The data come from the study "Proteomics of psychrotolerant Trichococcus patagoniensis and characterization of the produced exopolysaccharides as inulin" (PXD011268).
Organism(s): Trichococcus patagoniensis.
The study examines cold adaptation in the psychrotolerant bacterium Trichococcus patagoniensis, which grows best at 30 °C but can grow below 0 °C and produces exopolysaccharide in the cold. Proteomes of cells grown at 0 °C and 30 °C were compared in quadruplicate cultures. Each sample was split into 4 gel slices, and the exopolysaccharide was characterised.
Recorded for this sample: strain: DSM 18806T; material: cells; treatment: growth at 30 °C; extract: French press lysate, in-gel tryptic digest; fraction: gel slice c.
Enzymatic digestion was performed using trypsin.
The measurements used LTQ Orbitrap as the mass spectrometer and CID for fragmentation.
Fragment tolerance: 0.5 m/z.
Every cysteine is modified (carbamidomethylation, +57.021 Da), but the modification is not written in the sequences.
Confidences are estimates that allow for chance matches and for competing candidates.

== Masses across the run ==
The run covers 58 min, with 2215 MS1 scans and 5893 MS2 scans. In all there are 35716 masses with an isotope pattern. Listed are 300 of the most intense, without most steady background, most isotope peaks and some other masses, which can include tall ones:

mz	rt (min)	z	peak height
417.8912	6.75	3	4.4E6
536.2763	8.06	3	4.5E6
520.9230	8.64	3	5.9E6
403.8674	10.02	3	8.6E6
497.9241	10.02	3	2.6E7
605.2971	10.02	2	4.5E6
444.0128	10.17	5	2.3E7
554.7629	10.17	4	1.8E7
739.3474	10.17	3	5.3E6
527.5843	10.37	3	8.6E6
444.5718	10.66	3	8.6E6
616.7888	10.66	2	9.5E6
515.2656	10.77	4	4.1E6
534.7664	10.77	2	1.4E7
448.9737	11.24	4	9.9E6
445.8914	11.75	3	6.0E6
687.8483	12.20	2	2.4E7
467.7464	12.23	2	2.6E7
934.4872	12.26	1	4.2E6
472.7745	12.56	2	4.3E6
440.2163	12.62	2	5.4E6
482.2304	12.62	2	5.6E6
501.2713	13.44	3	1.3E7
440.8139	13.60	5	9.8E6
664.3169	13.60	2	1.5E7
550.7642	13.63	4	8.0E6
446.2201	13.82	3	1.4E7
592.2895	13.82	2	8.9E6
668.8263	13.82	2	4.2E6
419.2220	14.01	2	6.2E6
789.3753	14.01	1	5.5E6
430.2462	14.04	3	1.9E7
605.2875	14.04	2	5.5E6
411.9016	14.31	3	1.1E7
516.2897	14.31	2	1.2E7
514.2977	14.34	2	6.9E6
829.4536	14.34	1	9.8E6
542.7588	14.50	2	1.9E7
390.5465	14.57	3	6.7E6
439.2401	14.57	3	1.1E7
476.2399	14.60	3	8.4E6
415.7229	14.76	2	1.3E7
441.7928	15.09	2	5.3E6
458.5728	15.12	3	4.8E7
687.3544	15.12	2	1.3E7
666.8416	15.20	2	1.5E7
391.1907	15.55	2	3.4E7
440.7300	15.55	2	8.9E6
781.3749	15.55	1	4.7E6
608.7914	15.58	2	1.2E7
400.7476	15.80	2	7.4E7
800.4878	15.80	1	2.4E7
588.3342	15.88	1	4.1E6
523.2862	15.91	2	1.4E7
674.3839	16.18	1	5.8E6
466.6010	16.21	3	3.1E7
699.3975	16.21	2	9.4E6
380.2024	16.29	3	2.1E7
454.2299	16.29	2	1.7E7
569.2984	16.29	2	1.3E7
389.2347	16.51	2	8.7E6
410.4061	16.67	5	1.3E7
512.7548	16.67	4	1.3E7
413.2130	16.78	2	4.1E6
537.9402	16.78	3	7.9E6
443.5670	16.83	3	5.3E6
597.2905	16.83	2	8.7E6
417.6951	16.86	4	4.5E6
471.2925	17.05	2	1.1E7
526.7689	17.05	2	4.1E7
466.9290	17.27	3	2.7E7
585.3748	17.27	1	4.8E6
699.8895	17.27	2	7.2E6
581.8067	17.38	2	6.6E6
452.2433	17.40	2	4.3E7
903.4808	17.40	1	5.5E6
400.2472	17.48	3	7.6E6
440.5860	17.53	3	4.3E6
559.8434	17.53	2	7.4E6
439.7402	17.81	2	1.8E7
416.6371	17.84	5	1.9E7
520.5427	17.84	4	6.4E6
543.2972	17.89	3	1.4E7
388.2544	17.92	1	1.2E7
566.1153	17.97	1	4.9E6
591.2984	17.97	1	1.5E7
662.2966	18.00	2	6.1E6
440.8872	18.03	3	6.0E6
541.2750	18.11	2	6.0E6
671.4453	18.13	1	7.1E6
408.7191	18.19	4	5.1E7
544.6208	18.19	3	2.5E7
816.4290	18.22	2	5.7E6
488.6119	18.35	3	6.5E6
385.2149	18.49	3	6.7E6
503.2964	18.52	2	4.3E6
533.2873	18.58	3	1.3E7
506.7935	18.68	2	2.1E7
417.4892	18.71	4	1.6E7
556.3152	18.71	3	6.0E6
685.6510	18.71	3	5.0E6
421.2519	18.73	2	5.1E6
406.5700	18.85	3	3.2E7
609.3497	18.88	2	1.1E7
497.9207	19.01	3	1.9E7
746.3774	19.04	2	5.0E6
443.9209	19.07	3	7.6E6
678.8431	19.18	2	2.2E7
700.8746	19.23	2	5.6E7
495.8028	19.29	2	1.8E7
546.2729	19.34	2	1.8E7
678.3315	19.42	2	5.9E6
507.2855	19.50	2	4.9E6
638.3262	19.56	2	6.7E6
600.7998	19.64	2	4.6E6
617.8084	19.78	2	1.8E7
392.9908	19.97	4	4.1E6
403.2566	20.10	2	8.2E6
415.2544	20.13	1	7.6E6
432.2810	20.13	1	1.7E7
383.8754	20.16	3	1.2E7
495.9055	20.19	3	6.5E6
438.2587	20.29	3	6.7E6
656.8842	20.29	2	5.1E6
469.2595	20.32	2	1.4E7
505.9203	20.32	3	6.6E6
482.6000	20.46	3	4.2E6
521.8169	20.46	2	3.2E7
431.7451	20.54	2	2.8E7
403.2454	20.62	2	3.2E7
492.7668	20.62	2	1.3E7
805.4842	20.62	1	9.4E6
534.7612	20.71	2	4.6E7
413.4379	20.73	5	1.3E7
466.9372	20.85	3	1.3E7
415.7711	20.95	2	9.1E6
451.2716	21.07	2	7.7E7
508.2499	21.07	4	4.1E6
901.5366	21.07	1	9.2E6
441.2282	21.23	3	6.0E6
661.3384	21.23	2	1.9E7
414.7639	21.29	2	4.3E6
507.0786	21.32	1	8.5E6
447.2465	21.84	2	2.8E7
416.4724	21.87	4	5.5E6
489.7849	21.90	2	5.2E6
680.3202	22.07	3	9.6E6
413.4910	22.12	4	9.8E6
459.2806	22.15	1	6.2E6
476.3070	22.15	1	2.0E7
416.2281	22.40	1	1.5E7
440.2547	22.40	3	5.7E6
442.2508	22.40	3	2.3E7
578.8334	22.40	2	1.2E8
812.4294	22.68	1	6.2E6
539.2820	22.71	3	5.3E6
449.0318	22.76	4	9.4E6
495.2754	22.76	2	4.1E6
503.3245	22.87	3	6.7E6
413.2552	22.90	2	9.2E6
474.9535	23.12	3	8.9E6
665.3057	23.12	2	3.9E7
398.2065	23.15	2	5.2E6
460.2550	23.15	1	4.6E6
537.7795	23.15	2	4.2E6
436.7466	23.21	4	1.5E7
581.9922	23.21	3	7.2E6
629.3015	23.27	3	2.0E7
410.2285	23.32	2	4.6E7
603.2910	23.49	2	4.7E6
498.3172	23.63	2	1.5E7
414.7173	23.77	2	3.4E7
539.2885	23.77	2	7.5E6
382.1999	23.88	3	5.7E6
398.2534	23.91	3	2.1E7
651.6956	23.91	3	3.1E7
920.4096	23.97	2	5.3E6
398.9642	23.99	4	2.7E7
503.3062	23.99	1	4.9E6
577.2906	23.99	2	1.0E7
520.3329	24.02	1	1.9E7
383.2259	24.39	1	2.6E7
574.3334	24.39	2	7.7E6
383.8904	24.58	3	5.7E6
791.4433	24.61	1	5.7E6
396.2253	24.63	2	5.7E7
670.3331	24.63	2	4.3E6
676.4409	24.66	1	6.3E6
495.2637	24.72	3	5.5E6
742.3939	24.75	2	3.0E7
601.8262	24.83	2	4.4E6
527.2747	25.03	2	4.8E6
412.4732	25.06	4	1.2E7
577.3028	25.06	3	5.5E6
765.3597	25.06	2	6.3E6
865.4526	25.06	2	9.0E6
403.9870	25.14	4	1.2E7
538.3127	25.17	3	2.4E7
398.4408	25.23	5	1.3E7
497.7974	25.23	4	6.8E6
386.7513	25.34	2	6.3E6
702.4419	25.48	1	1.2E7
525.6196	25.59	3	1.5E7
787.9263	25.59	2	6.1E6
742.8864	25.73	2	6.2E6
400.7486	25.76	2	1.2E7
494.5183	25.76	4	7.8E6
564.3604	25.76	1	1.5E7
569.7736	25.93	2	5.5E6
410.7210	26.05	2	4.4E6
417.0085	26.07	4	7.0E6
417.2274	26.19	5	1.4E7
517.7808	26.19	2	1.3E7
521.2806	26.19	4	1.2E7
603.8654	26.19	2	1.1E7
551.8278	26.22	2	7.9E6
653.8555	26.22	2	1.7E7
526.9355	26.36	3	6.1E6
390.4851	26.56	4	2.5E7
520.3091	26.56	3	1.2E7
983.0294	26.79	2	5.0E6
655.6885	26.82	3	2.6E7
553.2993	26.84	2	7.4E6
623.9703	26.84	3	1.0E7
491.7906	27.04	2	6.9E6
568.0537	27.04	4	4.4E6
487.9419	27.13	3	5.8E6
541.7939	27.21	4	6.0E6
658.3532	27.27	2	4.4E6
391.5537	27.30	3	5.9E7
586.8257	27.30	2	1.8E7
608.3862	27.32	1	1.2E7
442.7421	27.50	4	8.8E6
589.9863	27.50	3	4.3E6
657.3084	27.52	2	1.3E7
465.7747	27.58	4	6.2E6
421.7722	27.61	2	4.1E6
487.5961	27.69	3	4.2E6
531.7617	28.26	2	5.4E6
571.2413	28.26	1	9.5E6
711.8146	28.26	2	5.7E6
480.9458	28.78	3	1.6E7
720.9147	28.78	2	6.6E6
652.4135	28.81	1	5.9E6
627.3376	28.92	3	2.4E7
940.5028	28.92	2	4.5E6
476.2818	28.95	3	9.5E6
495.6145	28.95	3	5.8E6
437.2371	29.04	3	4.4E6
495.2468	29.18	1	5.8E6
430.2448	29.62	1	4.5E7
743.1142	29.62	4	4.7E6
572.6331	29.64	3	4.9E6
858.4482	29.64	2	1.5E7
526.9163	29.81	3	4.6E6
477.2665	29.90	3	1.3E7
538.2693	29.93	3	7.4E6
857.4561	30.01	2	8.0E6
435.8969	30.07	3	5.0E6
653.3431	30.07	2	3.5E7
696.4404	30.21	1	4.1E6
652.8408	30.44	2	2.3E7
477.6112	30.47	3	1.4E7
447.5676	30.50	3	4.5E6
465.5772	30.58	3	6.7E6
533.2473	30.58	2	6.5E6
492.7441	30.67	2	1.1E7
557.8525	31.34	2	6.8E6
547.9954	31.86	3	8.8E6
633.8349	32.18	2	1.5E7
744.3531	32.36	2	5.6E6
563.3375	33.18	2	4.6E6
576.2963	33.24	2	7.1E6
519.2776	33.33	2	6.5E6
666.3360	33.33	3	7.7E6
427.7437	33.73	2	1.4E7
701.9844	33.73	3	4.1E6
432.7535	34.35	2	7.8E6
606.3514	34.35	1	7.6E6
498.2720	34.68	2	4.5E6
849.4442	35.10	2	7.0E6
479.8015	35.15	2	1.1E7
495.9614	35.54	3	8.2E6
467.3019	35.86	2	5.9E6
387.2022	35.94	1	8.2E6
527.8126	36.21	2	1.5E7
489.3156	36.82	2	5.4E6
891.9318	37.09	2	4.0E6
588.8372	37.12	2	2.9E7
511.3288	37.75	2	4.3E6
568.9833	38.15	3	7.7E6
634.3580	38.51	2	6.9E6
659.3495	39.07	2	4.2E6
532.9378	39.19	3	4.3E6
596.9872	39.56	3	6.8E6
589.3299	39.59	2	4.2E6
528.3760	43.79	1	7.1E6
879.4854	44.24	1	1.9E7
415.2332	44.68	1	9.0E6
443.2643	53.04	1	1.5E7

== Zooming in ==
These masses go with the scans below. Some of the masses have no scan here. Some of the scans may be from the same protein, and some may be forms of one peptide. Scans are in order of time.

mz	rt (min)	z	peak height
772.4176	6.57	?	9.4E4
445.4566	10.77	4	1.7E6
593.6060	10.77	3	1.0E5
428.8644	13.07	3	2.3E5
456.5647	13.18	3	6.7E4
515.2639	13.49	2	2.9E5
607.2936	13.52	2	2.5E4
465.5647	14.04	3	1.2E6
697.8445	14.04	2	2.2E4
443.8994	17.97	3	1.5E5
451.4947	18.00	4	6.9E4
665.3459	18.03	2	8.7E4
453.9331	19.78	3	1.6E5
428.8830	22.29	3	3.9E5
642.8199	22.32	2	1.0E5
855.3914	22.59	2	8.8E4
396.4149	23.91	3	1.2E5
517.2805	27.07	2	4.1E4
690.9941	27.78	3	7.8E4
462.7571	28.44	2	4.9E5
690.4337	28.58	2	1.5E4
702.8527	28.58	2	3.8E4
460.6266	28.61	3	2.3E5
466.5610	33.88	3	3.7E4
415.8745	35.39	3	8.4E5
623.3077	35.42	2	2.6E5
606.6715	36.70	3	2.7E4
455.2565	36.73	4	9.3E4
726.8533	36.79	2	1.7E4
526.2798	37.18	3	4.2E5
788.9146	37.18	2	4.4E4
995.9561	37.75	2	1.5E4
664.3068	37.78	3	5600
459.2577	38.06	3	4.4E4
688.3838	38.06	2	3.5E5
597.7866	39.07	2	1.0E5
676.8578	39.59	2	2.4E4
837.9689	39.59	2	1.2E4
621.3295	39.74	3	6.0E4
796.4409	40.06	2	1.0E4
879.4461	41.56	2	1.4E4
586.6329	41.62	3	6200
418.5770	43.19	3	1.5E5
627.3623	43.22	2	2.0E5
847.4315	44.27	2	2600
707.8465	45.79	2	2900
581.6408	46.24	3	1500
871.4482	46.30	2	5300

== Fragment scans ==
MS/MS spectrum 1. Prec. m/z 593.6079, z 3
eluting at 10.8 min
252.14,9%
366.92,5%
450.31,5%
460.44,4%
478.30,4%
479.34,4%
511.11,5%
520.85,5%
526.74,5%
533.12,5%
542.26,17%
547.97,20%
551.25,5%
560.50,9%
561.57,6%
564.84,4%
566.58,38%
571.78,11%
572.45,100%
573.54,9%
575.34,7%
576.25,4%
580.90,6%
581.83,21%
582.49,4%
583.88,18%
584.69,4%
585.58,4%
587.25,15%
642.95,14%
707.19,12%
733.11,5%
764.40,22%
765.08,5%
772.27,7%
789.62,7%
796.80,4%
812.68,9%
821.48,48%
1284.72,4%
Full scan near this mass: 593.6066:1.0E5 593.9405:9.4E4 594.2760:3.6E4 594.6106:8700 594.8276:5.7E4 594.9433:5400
Best match: HNDKTYTM[Oxidation]GQHGFAR (confident)
Source protein: Galactose mutarotase-like enzyme (C8U37_10823, A0A2T5IKV4)
Explained peaks: 450.31 y4 | 587.25 y5 | 772.27 y7 | 460.44 y8^2 | 511.11 y9^2 | 1284.72 y11 | 642.95 y11^2 | 707.19 y12^2 | 764.40 y13^2 | 821.48 y14^2 | 547.97 y14^3 | 252.14 b2 | 478.30 b4-NH3 | 542.26 y14-H2O^3 or y14-NH3^3 | 812.68 y14-H2O^2 or y14-NH3^2

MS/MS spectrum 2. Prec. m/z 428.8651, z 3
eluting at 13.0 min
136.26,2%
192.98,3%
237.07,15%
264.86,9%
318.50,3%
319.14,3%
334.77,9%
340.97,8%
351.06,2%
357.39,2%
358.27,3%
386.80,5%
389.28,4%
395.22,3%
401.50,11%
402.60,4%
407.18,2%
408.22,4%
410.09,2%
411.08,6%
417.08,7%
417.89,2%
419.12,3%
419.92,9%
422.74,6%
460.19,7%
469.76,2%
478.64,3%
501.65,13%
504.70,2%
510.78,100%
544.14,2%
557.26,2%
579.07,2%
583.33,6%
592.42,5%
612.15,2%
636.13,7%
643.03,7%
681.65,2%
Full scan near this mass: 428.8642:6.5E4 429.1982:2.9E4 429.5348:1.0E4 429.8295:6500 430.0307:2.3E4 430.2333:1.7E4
Best match: TYTM[Oxidation]GQHGFAR (confident)
Source protein: Galactose mutarotase-like enzyme (C8U37_10823, A0A2T5IKV4)
Explained peaks: 358.27 y6^2 | 386.80 y7^2 | 460.19 y8^2 | 510.78 y9^2 | 592.42 y10^2 | 264.86 b2 | 501.65 y9-H2O^2 | 237.07 a2 | 340.97 y9^3 or b6-H2O^2

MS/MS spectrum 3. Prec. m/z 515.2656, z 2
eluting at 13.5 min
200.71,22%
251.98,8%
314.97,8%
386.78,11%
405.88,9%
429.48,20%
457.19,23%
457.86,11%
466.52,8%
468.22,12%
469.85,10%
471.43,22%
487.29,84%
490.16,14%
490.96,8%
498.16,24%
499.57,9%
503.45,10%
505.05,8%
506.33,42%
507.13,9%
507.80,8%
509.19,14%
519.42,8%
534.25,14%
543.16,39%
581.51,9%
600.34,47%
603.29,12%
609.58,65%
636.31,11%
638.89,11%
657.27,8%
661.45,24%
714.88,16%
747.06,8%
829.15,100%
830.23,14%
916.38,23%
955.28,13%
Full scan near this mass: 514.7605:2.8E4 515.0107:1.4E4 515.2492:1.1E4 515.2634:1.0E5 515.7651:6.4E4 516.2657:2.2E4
Best match: ISNDIPNEK (confident)
Source protein: Glycosyltransferase involved in cell wall biosynthesis (C8U37_10241, A0A2T5IQ42)
Explained peaks: 487.29 y4 | 600.34 y5 | 829.15 y7 | 916.38 y8 | 314.97 b3 | 543.16 b5 | 506.33 p-H2O^2 | 830.23 y7+i

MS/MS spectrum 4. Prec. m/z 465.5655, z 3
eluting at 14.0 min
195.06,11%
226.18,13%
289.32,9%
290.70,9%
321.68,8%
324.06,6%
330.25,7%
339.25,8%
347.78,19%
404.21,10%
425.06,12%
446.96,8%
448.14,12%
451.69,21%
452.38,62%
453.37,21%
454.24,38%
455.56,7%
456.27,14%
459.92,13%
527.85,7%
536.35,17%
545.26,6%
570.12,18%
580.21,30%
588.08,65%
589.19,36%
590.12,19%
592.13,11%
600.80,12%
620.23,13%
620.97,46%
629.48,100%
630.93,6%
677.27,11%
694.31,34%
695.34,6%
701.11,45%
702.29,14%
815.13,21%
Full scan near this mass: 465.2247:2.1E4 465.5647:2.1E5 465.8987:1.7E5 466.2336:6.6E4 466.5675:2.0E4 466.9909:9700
Best match: HGETYLNKYNR (confident)
Source protein: Putative phosphoglycerate mutase (C8U37_105174, A0A2T5IN77)
Explained peaks: 452.38 y3 | 580.21 y4 | 290.70 y4^2 | 694.31 y5 | 347.78 y5^2 | 404.21 y6^2 | 536.35 y8^2 | 600.80 y9^2 | 629.48 y10^2 | 195.06 b2 | 324.06 b3 | 425.06 b4 | 588.08 b5 | 701.11 b6 | 815.13 b7 | 677.27 y5-NH3 | 620.23 y10-H2O^2 | 570.12 b5-H2O | 453.37 y3+i | 695.34 y5+i | 702.29 b6+i

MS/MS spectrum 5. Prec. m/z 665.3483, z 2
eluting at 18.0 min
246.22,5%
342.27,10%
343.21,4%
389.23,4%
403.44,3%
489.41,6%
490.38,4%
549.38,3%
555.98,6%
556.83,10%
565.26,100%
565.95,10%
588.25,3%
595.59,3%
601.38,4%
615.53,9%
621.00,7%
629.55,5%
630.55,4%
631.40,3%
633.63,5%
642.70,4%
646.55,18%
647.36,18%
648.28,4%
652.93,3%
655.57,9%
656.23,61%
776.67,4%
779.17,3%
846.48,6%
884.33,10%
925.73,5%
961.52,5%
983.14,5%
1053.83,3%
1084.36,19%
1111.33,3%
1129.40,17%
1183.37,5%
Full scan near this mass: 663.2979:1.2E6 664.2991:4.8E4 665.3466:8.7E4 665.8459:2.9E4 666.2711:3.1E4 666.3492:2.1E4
Best match: VTPADKVEEDVK (confident)
Source protein: Putative phosphoglycerate mutase (C8U37_105174, A0A2T5IN77)
Explained peaks: 246.22 y2 | 846.48 y7 | 961.52 y8 | 1129.40 y10 | 565.26 y10^2 | 1084.36 b10 | 601.38 y5-H2O | 656.23 p-H2O^2

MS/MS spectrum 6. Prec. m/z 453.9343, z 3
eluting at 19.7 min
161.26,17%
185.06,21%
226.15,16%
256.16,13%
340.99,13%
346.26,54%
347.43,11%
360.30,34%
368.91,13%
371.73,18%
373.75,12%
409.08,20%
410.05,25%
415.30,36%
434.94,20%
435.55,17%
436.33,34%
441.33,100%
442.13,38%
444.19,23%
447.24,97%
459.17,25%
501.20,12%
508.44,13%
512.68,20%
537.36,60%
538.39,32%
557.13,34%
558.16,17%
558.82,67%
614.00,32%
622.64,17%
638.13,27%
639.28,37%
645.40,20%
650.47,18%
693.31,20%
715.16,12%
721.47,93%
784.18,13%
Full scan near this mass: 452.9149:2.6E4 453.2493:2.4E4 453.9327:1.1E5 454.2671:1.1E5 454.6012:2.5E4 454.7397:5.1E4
Best match: DKGAEITSVIAKK (confident)
Source protein: Galactose mutarotase-like enzyme (C8U37_10823, A0A2T5IKV4)
Explained peaks: 346.26 y3 | 459.17 y4 | 645.40 y6 | 373.75 y7^2 | 558.82 y11^2 | 501.20 b5 | 715.16 b7 | 441.33 y4-H2O | 442.13 y4-H2O+i

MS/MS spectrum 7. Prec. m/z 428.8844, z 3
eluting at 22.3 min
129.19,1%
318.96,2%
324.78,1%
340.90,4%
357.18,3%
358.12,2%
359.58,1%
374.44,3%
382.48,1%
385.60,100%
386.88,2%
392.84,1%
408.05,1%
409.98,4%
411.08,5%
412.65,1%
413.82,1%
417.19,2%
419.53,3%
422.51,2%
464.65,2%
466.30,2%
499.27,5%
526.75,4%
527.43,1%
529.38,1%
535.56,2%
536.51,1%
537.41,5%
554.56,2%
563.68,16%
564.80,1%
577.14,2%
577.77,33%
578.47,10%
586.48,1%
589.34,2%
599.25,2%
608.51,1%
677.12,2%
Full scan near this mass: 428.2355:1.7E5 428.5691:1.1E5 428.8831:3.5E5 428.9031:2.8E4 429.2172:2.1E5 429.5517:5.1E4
Best match: KSAENFANFTR (fairly confident)
Source protein: Single-stranded DNA-binding protein (C8U37_11359, A0A2T5IIM9)
Explained peaks: 537.41 y4 | 578.47 y10^2

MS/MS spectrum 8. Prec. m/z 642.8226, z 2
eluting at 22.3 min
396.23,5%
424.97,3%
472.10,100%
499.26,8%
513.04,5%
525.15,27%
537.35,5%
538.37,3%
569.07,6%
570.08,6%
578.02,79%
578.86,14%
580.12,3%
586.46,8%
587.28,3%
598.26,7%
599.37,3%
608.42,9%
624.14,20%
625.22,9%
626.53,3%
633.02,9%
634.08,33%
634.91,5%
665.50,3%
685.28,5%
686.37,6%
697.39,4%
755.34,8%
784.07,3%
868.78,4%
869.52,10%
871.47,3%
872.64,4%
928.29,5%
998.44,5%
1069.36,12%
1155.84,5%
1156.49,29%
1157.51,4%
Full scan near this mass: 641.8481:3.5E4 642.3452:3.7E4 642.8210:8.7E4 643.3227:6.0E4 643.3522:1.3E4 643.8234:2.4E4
Best match: KSAENFANFTR (confident)
Source protein: Single-stranded DNA-binding protein (C8U37_11359, A0A2T5IIM9)
Explained peaks: 537.35 y4 | 608.42 y5 | 755.34 y6 | 869.52 y7 | 998.44 y8 | 1069.36 y9 | 1156.49 y10 | 634.08 p-H2O^2 | 1157.51 y10+i

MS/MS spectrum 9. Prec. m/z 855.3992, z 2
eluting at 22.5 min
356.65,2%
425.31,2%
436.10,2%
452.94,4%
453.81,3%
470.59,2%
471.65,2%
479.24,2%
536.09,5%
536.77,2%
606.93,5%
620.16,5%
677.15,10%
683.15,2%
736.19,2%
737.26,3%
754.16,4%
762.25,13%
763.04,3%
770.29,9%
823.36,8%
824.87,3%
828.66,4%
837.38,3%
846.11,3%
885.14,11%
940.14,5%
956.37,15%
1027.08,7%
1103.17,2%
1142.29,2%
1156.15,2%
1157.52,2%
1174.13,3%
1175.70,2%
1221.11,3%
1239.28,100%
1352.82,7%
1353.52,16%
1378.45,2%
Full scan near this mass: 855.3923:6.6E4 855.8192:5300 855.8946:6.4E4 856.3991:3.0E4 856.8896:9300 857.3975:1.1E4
Best match: SVGLNPDAADYAGM[Oxidation]NAK (confident)
Source protein: Nucleoside ABC transporter membrane protein (C8U37_10730, A0A2T5ILH5)
Explained peaks: 536.09 y5 | 606.93 y6 | 770.29 y7 | 885.14 y8 | 956.37 y9 | 1027.08 y10 | 1142.29 y11 | 1239.28 y12 | 620.16 y12^2 | 1353.52 y13 | 677.15 y13^2 | 762.25 y15^2 | 683.15 b7 | 754.16 b8 | 940.14 b10 | 1103.17 b11 | 1174.13 b12 | 1378.45 b14 | 452.94 b5-H2O | 736.19 b8-H2O | 737.26 b8-NH3 | 846.11 p-H2O^2

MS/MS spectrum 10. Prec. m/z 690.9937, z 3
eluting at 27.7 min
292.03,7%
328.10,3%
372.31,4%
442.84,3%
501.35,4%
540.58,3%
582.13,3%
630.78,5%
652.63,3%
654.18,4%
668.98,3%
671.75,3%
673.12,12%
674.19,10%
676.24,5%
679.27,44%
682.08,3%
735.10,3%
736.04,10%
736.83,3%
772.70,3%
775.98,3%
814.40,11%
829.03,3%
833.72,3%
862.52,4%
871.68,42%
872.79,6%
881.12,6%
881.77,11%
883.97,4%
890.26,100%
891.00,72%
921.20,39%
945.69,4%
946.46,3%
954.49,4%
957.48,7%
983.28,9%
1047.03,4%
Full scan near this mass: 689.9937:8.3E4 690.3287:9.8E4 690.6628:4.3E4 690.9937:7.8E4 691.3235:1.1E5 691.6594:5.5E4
Best match: YQGGDNAGHTIQFDGVTYK (confident)
Source protein: Adenylosuccinate synthetase (purA, A0A2T5IIK4)
Explained peaks: 957.48 y8 | 775.98 y14^2 | 890.26 y17^2 | 292.03 b2 | 501.35 b10^2 | 983.28 b10-H2O | 881.77 b17^2 or y17-H2O^2

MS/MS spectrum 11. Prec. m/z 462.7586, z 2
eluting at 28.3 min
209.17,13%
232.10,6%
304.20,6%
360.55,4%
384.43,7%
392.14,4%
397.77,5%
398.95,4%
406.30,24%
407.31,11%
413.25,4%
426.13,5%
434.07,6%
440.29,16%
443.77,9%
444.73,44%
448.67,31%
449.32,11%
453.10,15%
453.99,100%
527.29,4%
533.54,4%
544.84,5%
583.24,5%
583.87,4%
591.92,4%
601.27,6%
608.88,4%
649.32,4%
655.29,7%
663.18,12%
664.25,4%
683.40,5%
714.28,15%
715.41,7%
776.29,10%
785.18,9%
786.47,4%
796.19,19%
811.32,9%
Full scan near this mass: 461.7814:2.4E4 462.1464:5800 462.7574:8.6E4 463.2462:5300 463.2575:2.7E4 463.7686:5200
Best match: unidentified

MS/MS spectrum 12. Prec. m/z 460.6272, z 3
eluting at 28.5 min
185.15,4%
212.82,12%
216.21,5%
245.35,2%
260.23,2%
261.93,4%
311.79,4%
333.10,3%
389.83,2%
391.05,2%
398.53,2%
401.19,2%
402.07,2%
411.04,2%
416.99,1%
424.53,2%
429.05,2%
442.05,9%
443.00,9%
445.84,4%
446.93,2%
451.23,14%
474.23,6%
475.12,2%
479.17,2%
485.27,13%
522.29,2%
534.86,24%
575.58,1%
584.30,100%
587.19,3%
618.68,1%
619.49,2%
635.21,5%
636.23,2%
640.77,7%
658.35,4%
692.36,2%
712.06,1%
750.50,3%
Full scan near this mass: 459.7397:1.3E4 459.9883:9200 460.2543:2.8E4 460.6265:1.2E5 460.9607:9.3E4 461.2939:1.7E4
Best match: VLVVGNKVDVLPK (fairly confident)
Source protein: Uncharacterized protein (C8U37_10199, A0A2T5IR23)
Explained peaks: 485.27 y9^2 | 534.86 y10^2 | 584.30 y11^2 | 640.77 y12^2 | 451.23 b5-NH3 | 185.15 a2

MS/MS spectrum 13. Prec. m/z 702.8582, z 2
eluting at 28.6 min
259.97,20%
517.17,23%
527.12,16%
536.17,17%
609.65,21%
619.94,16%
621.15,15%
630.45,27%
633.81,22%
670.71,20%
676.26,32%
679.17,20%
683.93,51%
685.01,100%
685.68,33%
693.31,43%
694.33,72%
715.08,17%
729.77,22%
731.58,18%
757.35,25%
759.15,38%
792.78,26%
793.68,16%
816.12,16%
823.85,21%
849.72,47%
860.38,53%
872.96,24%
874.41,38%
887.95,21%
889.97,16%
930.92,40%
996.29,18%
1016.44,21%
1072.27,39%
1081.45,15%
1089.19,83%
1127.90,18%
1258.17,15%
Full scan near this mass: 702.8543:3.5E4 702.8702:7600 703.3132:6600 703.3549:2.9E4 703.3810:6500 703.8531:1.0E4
Best match: WEQTTELQELK (confident)
Source protein: Phosphoglycerate dehydrogenase-like enzyme (C8U37_10180, A0A2T5IQY6)
Explained peaks: 259.97 y2 | 517.17 y4 | 630.45 y5 | 759.15 y6 | 860.38 y7 | 1089.19 y9 | 609.65 y10^2 | 1016.44 b8 | 527.12 b4-H2O | 757.35 b6-H2O

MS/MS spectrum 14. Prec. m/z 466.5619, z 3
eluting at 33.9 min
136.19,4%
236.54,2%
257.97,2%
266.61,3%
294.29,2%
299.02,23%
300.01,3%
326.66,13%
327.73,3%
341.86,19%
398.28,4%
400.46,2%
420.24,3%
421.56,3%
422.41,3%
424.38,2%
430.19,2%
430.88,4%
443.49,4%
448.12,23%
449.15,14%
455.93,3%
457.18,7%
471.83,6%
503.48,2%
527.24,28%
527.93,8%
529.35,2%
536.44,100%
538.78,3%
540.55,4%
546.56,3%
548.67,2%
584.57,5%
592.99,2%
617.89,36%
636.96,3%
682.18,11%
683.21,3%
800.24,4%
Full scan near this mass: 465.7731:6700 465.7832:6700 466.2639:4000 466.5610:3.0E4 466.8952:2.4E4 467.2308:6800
Best match: YYEFLPHCIR (confident)
Source protein: tRNA 5-hydroxyuridine methyltransferase (trmR, A0A2T5IF59)
Explained peaks: 448.12 y3 | 682.18 y5 | 341.86 y5^2 | 471.83 y7^2 | 536.44 y8^2 | 617.89 y9^2 | 455.93 b3 | 527.24 y8-H2O^2 | 527.93 y8-NH3^2 | 299.02 a2 | 683.21 y5+i

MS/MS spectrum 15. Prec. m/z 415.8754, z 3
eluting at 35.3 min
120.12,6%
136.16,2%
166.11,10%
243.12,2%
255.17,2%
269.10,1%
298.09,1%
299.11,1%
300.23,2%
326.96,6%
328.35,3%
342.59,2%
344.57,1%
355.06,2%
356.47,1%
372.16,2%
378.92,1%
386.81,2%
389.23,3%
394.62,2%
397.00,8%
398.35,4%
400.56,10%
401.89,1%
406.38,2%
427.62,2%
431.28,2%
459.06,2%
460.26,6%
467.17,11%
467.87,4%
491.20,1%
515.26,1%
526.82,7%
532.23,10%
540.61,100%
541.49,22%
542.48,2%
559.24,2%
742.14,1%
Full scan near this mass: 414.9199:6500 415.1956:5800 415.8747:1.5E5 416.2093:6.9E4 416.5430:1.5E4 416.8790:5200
Best match: YYVHRVDFF (confident)
Source protein: Galactose mutarotase-like enzyme (C8U37_10823, A0A2T5IKV4)
Explained peaks: 166.11 y1 | 460.26 y7^2 | 326.96 b2 | 467.17 b7^2 | 540.61 b8^2 | 400.56 b6-H2O^2 | 532.23 b8-NH3^2 or b8-H2O^2 | 120.12 imm F

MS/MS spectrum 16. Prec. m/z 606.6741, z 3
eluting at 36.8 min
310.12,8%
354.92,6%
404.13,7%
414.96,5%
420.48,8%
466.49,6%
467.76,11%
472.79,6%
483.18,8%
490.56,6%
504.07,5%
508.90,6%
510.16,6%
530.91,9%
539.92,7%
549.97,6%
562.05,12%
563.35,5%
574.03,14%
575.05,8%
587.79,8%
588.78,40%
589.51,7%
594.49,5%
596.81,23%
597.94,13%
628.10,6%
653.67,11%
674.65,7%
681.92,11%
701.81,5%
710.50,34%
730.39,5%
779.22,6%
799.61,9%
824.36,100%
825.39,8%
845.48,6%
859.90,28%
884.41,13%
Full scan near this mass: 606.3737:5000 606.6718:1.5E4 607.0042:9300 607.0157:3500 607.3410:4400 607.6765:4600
Best match: VADLLDKEIFEERLK (confident)
Source protein: Adenylosuccinate synthetase (purA, A0A2T5IIK4)
Explained peaks: 467.76 y7^2 | 596.81 y9^2 | 653.67 y10^2 | 710.50 y11^2 | 824.36 y13^2 | 859.90 y14^2 | 574.03 y14^3 | 884.41 b8 | 587.79 y9-NH3^2 or y9-H2O^2

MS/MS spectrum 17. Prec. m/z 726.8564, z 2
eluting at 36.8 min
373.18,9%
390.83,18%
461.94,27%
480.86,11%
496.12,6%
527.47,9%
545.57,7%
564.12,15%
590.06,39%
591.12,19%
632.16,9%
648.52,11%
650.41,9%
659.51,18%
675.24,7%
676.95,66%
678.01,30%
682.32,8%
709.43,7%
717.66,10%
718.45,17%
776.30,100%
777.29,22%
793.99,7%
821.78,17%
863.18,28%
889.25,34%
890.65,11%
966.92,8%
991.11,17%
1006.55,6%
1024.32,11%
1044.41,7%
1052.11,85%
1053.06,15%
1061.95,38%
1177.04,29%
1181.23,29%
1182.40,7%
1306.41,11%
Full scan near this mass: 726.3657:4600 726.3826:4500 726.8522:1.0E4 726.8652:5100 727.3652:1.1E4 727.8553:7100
Best match: TGIEYIWQADEK (confident)
Source protein: Galactose mutarotase-like enzyme (C8U37_10823, A0A2T5IKV4)
Explained peaks: 390.83 y3 | 461.94 y4 | 590.06 y5 | 776.30 y6 | 889.25 y7 | 1052.11 y8 | 1181.23 y9 | 564.12 b5 | 676.95 b6 | 863.18 b7 | 991.11 b8 | 1306.41 b11 | 1044.41 b9-H2O | 717.66 p-H2O^2 | 718.45 p-NH3^2 | 591.12 y5+i | 678.01 b6+i | 777.29 y6+i | 1053.06 y8+i | 1182.40 y9+i

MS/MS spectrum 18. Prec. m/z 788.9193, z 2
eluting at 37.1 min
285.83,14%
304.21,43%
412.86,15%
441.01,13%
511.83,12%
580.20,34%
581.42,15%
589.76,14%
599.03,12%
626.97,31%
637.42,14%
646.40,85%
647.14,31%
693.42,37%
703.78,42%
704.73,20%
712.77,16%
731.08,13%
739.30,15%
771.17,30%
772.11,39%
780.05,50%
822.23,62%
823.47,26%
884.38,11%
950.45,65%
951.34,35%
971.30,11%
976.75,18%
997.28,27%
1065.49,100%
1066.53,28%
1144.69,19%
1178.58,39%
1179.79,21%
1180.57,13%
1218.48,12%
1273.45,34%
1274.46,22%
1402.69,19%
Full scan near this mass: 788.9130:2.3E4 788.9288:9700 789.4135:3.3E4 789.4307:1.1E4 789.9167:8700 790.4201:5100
Relative to scan 16, this peptide measures about 241.18 Da lighter. Shared peaks include that scan's b8. Moved by the same mass, divided by the ion's charge: that scan's y11^2 to 589.76 (y9^2 here), y13^2 to 703.78 (y11^2 here), y14^2 to 739.30 (y12^2 here).
Best match: VADLLDKEIFEER (confident)
Source protein: Adenylosuccinate synthetase (purA, A0A2T5IIK4)
Explained peaks: 304.21 y2 | 580.20 y4 | 693.42 y5 | 822.23 y6 | 950.45 y7 | 1065.49 y8 | 1178.58 y9 | 589.76 y9^2 | 646.40 y10^2 | 703.78 y11^2 | 739.30 y12^2 | 884.38 b8 | 997.28 b9 | 1144.69 b10 | 1273.45 b11 | 1402.69 b12 | 637.42 b11^2 or y10-H2O^2 | 780.05 p-H2O^2 | 951.34 y7+i | 1066.53 y8+i | 1274.46 b11+i

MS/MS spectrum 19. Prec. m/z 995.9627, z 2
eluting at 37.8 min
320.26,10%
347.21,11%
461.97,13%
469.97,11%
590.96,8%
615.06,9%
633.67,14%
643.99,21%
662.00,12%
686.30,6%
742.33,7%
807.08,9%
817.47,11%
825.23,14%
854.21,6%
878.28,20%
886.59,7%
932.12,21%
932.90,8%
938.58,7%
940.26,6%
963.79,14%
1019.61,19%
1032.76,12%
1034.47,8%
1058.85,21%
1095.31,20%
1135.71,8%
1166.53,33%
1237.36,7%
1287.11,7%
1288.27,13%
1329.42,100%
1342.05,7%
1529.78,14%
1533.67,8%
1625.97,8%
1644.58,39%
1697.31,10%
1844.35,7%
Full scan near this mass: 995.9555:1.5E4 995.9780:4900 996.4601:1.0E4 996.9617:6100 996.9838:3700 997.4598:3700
Best match: AM[Oxidation]GADTVYAYDIDEIATR (confident)
Source protein: Ribosomal protein L11 methyltransferase (prmA, A0A2T5IKE9)
Explained peaks: 817.47 y7 | 932.12 y8 | 1095.31 y9 | 1166.53 y10 | 1329.42 y11 | 1529.78 y13 | 461.97 b5 | 662.00 b7 | 825.23 b8 | 686.30 y6-H2O | 643.99 b7-H2O | 807.08 b8-H2O | 878.28 b9-H2O | 347.21 y3 or b4 | 1644.58 y14 or b15

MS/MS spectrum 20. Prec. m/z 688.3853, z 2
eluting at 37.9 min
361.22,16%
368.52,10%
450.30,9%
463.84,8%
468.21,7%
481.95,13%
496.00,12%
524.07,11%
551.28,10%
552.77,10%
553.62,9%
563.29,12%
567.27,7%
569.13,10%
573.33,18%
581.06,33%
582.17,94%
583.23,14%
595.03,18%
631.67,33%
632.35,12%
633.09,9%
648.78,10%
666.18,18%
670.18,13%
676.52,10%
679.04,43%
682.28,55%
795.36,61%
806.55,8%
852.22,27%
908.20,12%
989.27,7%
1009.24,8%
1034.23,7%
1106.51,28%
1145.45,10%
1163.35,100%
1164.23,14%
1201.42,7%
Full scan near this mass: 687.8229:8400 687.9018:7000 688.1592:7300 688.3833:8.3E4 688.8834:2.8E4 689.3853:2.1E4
Best match: IVGPTLLSAYADR (confident)
Source protein: Phosphoribosylglycinamide formyltransferase (purN, A0A2T5IIH3)
Explained peaks: 361.22 y3 | 524.07 y4 | 595.03 y5 | 682.28 y6 | 795.36 y7 | 908.20 y8 | 1009.24 y9 | 1106.51 y10 | 1163.35 y11 | 582.17 y11^2 | 631.67 y12^2 | 468.21 b5 | 581.06 b6 | 852.22 b9 | 1201.42 b12 | 1145.45 y11-H2O | 573.33 y11-H2O^2 | 563.29 b6-H2O | 679.04 p-H2O^2 | 1164.23 y11+i

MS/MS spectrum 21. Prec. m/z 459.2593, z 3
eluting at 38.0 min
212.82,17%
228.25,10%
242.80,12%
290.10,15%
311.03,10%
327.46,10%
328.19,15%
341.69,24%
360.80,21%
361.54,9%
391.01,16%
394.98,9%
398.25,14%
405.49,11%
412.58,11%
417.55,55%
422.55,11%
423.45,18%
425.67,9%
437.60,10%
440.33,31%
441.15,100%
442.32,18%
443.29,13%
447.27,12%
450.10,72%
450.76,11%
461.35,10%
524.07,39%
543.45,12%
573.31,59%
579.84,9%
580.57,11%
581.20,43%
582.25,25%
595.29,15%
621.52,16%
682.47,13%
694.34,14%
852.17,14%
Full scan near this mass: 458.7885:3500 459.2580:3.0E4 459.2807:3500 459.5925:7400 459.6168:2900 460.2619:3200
The same neutral mass as scan 20, at another charge and at about the same time. The peaks in common include scan 20's b6, b9, y4 and y5.
Best match: IVGPTLLSAYADR (confident)
Source protein: Phosphoribosylglycinamide formyltransferase (purN, A0A2T5IIH3)
Explained peaks: 290.10 y2 | 524.07 y4 | 595.29 y5 | 341.69 y6^2 | 398.25 y7^2 | 212.82 b2 | 581.20 b6 | 694.34 b7 | 391.01 b8^2 | 852.17 b9 | 573.31 y11-H2O^2 | 450.10 b5-H2O | 417.55 b9-H2O^2

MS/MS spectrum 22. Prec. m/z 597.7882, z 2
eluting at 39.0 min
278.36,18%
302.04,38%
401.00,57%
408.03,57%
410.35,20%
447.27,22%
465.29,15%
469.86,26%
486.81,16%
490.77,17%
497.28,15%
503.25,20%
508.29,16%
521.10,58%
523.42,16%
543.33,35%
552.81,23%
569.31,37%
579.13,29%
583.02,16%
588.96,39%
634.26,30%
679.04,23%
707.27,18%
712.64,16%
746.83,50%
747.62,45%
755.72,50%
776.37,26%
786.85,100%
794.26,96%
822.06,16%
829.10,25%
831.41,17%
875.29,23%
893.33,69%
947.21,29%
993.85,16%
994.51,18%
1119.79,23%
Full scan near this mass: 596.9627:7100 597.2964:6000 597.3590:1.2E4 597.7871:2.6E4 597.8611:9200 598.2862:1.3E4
Best match: DWVCLICTK (confident)
Source protein: Ribosomal protein L11 methyltransferase (prmA, A0A2T5IKE9)
Explained peaks: 408.03 y3 | 521.10 y4 | 634.26 y5 | 794.26 y6 | 893.33 y7 | 447.27 y7^2 | 302.04 b2 | 401.00 b3 | 947.21 b7 | 875.29 y7-H2O | 588.96 p-H2O^2

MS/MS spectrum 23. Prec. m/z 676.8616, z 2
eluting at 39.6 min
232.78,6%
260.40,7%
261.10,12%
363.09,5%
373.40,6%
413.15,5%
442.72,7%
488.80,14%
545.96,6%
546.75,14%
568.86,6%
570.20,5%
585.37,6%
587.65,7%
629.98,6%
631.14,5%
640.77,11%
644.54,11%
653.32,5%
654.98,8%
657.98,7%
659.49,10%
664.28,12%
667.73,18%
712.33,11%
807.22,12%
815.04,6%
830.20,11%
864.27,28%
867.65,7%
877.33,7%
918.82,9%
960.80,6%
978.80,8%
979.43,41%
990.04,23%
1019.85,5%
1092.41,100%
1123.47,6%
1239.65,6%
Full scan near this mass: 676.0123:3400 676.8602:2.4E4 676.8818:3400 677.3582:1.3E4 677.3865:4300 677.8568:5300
Best match: LFLDGPYLATDK (confident)
Source protein: Galactose mutarotase-like enzyme (C8U37_10823, A0A2T5IKV4)
Explained peaks: 363.09 y3 | 807.22 y7 | 864.27 y8 | 979.43 y9 | 1092.41 y10 | 546.75 y10^2 | 1239.65 y11 | 261.10 b2 | 545.96 b5 | 667.73 p-H2O^2

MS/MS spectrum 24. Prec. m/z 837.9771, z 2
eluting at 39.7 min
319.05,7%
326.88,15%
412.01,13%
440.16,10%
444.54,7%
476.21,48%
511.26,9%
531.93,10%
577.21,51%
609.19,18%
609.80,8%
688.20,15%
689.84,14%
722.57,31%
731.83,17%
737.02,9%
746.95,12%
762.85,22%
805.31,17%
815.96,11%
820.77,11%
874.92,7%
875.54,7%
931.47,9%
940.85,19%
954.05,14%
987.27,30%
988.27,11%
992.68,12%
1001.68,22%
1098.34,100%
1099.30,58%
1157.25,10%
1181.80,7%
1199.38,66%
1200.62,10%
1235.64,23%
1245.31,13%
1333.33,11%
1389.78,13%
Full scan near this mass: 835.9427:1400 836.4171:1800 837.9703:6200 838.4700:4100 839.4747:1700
Best match: IVNIHPSLLPDFPGR (confident)
Source protein: Phosphoribosylglycinamide formyltransferase (purN, A0A2T5IIH3)
Explained peaks: 476.21 y4 | 688.20 y6 | 1098.34 y10 | 1235.64 y11 | 731.83 y13^2 | 326.88 b3 | 440.16 b4 | 577.21 b5 | 987.27 b9 | 1199.38 b11 | 722.57 b13^2 | 988.27 b9+i | 1099.30 y10+i

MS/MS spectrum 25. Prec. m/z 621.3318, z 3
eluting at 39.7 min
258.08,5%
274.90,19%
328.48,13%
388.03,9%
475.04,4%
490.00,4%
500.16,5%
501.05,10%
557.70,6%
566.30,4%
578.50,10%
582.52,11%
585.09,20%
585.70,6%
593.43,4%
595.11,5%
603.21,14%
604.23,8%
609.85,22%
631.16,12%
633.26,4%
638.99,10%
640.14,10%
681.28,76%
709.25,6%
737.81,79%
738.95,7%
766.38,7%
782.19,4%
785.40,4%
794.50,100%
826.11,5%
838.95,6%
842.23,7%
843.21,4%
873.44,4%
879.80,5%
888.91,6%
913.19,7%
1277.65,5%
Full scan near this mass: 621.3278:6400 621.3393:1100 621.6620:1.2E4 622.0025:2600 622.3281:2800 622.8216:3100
Best match: NCLITPHIAWAPIEAR (confident)
Source protein: Glycerate dehydrogenase (C8U37_12136, A0A2T5ICR7)
Explained peaks: 328.48 y6^2 | 842.23 y7 | 913.19 y8 | 582.52 y10^2 | 631.16 y11^2 | 681.28 y12^2 | 737.81 y13^2 | 794.50 y14^2 | 274.90 b2 | 388.03 b3 | 501.05 b4 | 475.04 b8^2 | 638.99 b11^2 | 785.40 y14-H2O^2 | 585.09 y5 or b5-NH3 | 843.21 y7+i

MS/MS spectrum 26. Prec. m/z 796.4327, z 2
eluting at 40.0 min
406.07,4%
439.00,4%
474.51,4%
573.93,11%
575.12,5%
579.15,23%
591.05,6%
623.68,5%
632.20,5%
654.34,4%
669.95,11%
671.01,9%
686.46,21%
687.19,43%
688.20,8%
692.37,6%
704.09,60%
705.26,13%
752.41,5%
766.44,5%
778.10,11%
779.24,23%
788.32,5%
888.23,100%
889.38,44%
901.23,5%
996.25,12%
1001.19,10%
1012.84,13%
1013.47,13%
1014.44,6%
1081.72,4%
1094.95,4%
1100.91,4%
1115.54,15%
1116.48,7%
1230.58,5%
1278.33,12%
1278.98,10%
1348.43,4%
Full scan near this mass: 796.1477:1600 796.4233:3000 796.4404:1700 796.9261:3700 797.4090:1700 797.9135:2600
Best match: ANQYNIPVISFTPK (confident)
Source protein: Phosphoribosylglycinamide formyltransferase (purN, A0A2T5IIH3)
Explained peaks: 579.15 y5 | 692.37 y6 | 888.23 y8 | 1001.19 y9 | 1115.54 y10 | 1278.33 y11 | 591.05 b5 | 704.09 b6 | 1013.47 b9 | 1348.43 b12 | 573.93 b5-NH3 | 687.19 b6-NH3 | 996.25 b9-NH3 | 1230.58 b11-NH3 | 575.12 b5-NH3+i | 688.20 b6-NH3+i | 705.26 b6+i | 889.38 y8+i | 1014.44 b9+i | 1116.48 y10+i

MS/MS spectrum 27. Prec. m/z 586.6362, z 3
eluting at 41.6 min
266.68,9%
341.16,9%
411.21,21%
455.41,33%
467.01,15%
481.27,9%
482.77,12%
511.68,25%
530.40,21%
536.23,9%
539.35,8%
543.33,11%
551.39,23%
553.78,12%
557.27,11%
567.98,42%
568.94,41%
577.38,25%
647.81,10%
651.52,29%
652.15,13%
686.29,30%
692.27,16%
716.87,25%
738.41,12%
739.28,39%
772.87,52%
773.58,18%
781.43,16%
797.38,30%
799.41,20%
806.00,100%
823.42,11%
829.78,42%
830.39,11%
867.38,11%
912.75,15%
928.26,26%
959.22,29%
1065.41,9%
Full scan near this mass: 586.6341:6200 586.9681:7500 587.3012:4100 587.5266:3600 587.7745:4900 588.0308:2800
Best match: DM[Oxidation]PLEDIEIETPLVK (fairly confident)
Source protein: Uracil phosphoribosyltransferase (upp, A0A2T5IN55)
Explained peaks: 557.27 y5 | 686.29 y6 | 799.41 y7 | 928.26 y8 | 830.39 b7 | 959.22 b8 | 651.52 b11^2 | 806.00 b14^2 | 341.16 y3-H2O | 739.28 y13-H2O^2 | 797.38 b14-H2O^2

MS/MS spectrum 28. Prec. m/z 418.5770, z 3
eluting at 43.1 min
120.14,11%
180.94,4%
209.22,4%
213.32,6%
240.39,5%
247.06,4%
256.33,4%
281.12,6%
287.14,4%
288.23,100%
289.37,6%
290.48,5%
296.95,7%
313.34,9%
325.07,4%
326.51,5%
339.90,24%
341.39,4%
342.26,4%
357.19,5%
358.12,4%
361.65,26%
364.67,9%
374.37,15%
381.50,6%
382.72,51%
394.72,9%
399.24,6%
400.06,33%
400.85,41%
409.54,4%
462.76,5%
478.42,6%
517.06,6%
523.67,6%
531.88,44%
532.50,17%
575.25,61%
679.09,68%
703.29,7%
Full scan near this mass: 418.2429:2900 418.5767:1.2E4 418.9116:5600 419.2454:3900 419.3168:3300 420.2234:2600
Best match: HAPILFPFVGR (fairly confident)
Source protein: Galactose mutarotase-like enzyme (C8U37_10823, A0A2T5IKV4)
Explained peaks: 575.25 y5 | 288.23 y5^2 | 361.65 y6^2 | 209.22 b2 | 532.50 b5 | 679.09 b6 | 339.90 b6^2 | 120.14 imm F

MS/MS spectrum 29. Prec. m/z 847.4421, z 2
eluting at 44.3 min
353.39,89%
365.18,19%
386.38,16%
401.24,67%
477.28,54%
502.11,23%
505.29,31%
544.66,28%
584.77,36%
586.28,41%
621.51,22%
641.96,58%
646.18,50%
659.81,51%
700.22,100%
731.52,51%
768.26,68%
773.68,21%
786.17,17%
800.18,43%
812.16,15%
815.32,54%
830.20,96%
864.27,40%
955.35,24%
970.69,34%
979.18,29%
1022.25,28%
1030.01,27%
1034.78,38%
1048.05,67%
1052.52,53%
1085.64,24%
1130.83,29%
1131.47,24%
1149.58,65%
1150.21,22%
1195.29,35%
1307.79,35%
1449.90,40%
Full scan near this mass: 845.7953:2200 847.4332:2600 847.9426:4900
Best match: AGLGM[Oxidation]VDGFLAM[Oxidation]LPAAK (fairly confident)
Source protein: Uracil phosphoribosyltransferase (upp, A0A2T5IN55)
Explained peaks: 646.18 y6 | 830.20 y8 | 1149.58 y11 | 864.27 b9 | 1195.29 b12 | 1131.47 y11-H2O | 641.96 b7-H2O | 812.16 y16^2 or y8-H2O

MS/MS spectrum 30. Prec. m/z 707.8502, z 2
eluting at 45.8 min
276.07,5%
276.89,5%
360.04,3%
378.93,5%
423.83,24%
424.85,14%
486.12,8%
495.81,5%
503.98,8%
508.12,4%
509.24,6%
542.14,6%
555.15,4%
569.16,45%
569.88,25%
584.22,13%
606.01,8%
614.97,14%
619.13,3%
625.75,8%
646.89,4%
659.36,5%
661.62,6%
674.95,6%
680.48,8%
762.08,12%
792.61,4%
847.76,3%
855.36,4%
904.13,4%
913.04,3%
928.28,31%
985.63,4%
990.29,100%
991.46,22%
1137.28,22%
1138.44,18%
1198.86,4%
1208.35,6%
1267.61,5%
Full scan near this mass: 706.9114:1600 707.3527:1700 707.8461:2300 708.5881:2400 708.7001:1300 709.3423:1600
Best match: LYFPMFEGPNAK with an M+1 precursor (confident)
Source protein: Aryl-alcohol dehydrogenase-like predicted oxidoreductase (C8U37_1173, A0A2T5IEZ5)
Explained peaks: 486.12 y5 | 614.97 y6 | 762.08 y7 | 990.29 y9 | 495.81 y9^2 | 1137.28 y10 | 569.16 y10^2 | 423.83 b3 | 928.28 b7 | 991.46 y9+i | 1138.44 y10+i

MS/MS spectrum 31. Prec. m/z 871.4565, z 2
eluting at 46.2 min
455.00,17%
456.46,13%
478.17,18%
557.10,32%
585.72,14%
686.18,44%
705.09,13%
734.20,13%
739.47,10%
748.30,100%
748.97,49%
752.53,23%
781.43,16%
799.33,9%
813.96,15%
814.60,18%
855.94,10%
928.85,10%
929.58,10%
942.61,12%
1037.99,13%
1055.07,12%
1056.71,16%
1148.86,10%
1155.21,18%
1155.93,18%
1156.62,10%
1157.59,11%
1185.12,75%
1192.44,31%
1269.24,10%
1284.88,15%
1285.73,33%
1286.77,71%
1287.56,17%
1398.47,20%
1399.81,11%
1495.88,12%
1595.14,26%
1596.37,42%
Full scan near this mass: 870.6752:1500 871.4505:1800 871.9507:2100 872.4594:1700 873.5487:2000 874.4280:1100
Against scan 27, this peptide measures about 15.99 Da lighter. Recurring here: that scan's y5, y6 and y7.
Best match: DMPLEDIEIETPLVK (confident)
Source protein: Uracil phosphoribosyltransferase (upp, A0A2T5IN55)
Explained peaks: 557.10 y5 | 686.18 y6 | 799.33 y7 | 1156.62 y10 | 1285.73 y11 | 1398.47 y12 | 748.30 y13^2 | 1185.12 b10 | 813.96 y14^2 or b7

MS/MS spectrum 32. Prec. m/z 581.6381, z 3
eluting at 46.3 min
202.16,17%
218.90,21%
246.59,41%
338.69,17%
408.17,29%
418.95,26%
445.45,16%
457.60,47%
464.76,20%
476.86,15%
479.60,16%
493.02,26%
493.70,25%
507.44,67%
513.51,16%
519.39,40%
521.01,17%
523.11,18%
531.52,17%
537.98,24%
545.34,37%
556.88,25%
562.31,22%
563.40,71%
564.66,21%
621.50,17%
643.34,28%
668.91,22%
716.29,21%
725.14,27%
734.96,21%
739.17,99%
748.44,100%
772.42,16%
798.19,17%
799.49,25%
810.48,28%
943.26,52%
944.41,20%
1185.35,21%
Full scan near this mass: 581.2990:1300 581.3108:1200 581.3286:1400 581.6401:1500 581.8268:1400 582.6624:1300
Best match: DMPLEDIEIETPLVK with an M+1 precursor (tentative)
Source protein: Uracil phosphoribosyltransferase (upp, A0A2T5IN55), if the peptide is right
Explained peaks: 799.49 y7 | 464.76 y8^2 | 643.34 y11^2 | 748.44 y13^2 | 408.17 b7^2 | 943.26 b8 | 1185.35 b10 | 798.19 b14^2 | 218.90 a2 | 944.41 b8+i

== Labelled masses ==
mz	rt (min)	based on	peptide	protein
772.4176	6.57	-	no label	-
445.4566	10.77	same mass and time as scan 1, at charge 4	HNDKTYTM[Oxidation]GQHGFAR	Galactose mutarotase-like enzyme (A0A2T5IKV4)
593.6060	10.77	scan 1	HNDKTYTM[Oxidation]GQHGFAR	Galactose mutarotase-like enzyme (A0A2T5IKV4)
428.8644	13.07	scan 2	TYTM[Oxidation]GQHGFAR	Galactose mutarotase-like enzyme (A0A2T5IKV4)
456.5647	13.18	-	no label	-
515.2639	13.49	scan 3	ISNDIPNEK	Glycosyltransferase involved in cell wall biosynthesis (A0A2T5IQ42)
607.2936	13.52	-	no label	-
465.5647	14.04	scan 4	HGETYLNKYNR	Putative phosphoglycerate mutase (A0A2T5IN77)
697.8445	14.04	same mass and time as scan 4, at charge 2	HGETYLNKYNR	Putative phosphoglycerate mutase (A0A2T5IN77)
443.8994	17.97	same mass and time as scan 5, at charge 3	VTPADKVEEDVK	Putative phosphoglycerate mutase (A0A2T5IN77)
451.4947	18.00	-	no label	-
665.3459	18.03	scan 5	VTPADKVEEDVK	Putative phosphoglycerate mutase (A0A2T5IN77)
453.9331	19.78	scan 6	DKGAEITSVIAKK	Galactose mutarotase-like enzyme (A0A2T5IKV4)
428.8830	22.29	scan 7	KSAENFANFTR	Single-stranded DNA-binding protein (A0A2T5IIM9)
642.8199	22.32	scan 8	KSAENFANFTR	Single-stranded DNA-binding protein (A0A2T5IIM9)
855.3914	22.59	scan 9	SVGLNPDAADYAGM[Oxidation]NAK	Nucleoside ABC transporter membrane protein (A0A2T5ILH5)
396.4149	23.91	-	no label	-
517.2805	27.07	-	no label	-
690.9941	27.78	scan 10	YQGGDNAGHTIQFDGVTYK	purA
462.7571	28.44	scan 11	no label	-
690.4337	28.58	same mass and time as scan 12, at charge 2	VLVVGNKVDVLPK	Uncharacterized protein (A0A2T5IR23)
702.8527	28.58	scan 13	WEQTTELQELK	Phosphoglycerate dehydrogenase-like enzyme (A0A2T5IQY6)
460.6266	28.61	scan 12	VLVVGNKVDVLPK	Uncharacterized protein (A0A2T5IR23)
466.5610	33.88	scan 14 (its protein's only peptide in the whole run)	YYEFLPHCIR	trmR (rests on one peptide)
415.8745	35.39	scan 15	YYVHRVDFF	Galactose mutarotase-like enzyme (A0A2T5IKV4)
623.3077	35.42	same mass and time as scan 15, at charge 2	YYVHRVDFF	Galactose mutarotase-like enzyme (A0A2T5IKV4)
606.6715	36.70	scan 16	VADLLDKEIFEERLK	purA
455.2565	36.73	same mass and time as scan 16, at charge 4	VADLLDKEIFEERLK	purA
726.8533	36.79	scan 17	TGIEYIWQADEK	Galactose mutarotase-like enzyme (A0A2T5IKV4)
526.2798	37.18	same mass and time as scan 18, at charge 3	VADLLDKEIFEER	purA
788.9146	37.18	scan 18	VADLLDKEIFEER	purA
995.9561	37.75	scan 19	AM[Oxidation]GADTVYAYDIDEIATR	prmA
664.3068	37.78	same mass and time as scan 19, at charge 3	AM[Oxidation]GADTVYAYDIDEIATR	prmA
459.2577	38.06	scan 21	IVGPTLLSAYADR	purN
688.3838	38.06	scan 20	IVGPTLLSAYADR	purN
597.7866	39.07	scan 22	DWVCLICTK	prmA
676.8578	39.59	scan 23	LFLDGPYLATDK	Galactose mutarotase-like enzyme (A0A2T5IKV4)
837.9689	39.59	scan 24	IVNIHPSLLPDFPGR	purN
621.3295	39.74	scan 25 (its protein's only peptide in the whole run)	NCLITPHIAWAPIEAR	Glycerate dehydrogenase (A0A2T5ICR7) (rests on one peptide)
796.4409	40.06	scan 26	ANQYNIPVISFTPK	purN
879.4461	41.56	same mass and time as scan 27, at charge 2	DM[Oxidation]PLEDIEIETPLVK	upp
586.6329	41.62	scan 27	DM[Oxidation]PLEDIEIETPLVK	upp
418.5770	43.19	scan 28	HAPILFPFVGR	Galactose mutarotase-like enzyme (A0A2T5IKV4)
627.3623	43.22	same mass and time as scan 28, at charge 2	HAPILFPFVGR	Galactose mutarotase-like enzyme (A0A2T5IKV4)
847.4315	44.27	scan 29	AGLGM[Oxidation]VDGFLAM[Oxidation]LPAAK	upp
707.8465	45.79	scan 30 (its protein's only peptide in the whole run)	LYFPMFEGPNAK with an M+1 precursor	Aryl-alcohol dehydrogenase-like predicted oxidoreductase (A0A2T5IEZ5) (rests on one peptide)
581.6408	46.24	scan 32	DMPLEDIEIETPLVK with an M+1 precursor (uncertain)	upp, if the peptide is right
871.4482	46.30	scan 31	DMPLEDIEIETPLVK	upp

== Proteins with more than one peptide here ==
- Scans 1, 2, 6, 15, 17, 23 and 28: 7 peptides of Galactose mutarotase-like enzyme (C8U37_10823, A0A2T5IKV4). These scans cover residues 16-40, 45-55, 63-77, 172-183 and 282-290 of its 290 residues.
- Scans 4 and 5: 2 peptides of Putative phosphoglycerate mutase (C8U37_105174, A0A2T5IN77). These scans cover residues 12-22 and 239-250 of its 250 residues.
- Scans 10, 16 and 18: 3 peptides of Adenylosuccinate synthetase (purA, A0A2T5IIK4). These scans cover residues 33-51 and 147-161 of its 287 residues.
- Scans 19 and 22: 2 peptides of Ribosomal protein L11 methyltransferase (prmA, A0A2T5IKE9). These scans cover residues 195-212 and 304-312 of its 316 residues.
- Scans 20, 21, 24 and 26: 3 peptides of Phosphoribosylglycinamide formyltransferase (purN, A0A2T5IIH3). These scans cover residues 46-59 and 91-118 of its 190 residues.
- Scans 27, 29 and 31: 2 peptides of Uracil phosphoribosyltransferase (upp, A0A2T5IN55). These scans cover residues 41-55 and 74-90 of its 205 residues. Scan 32 may belong here too.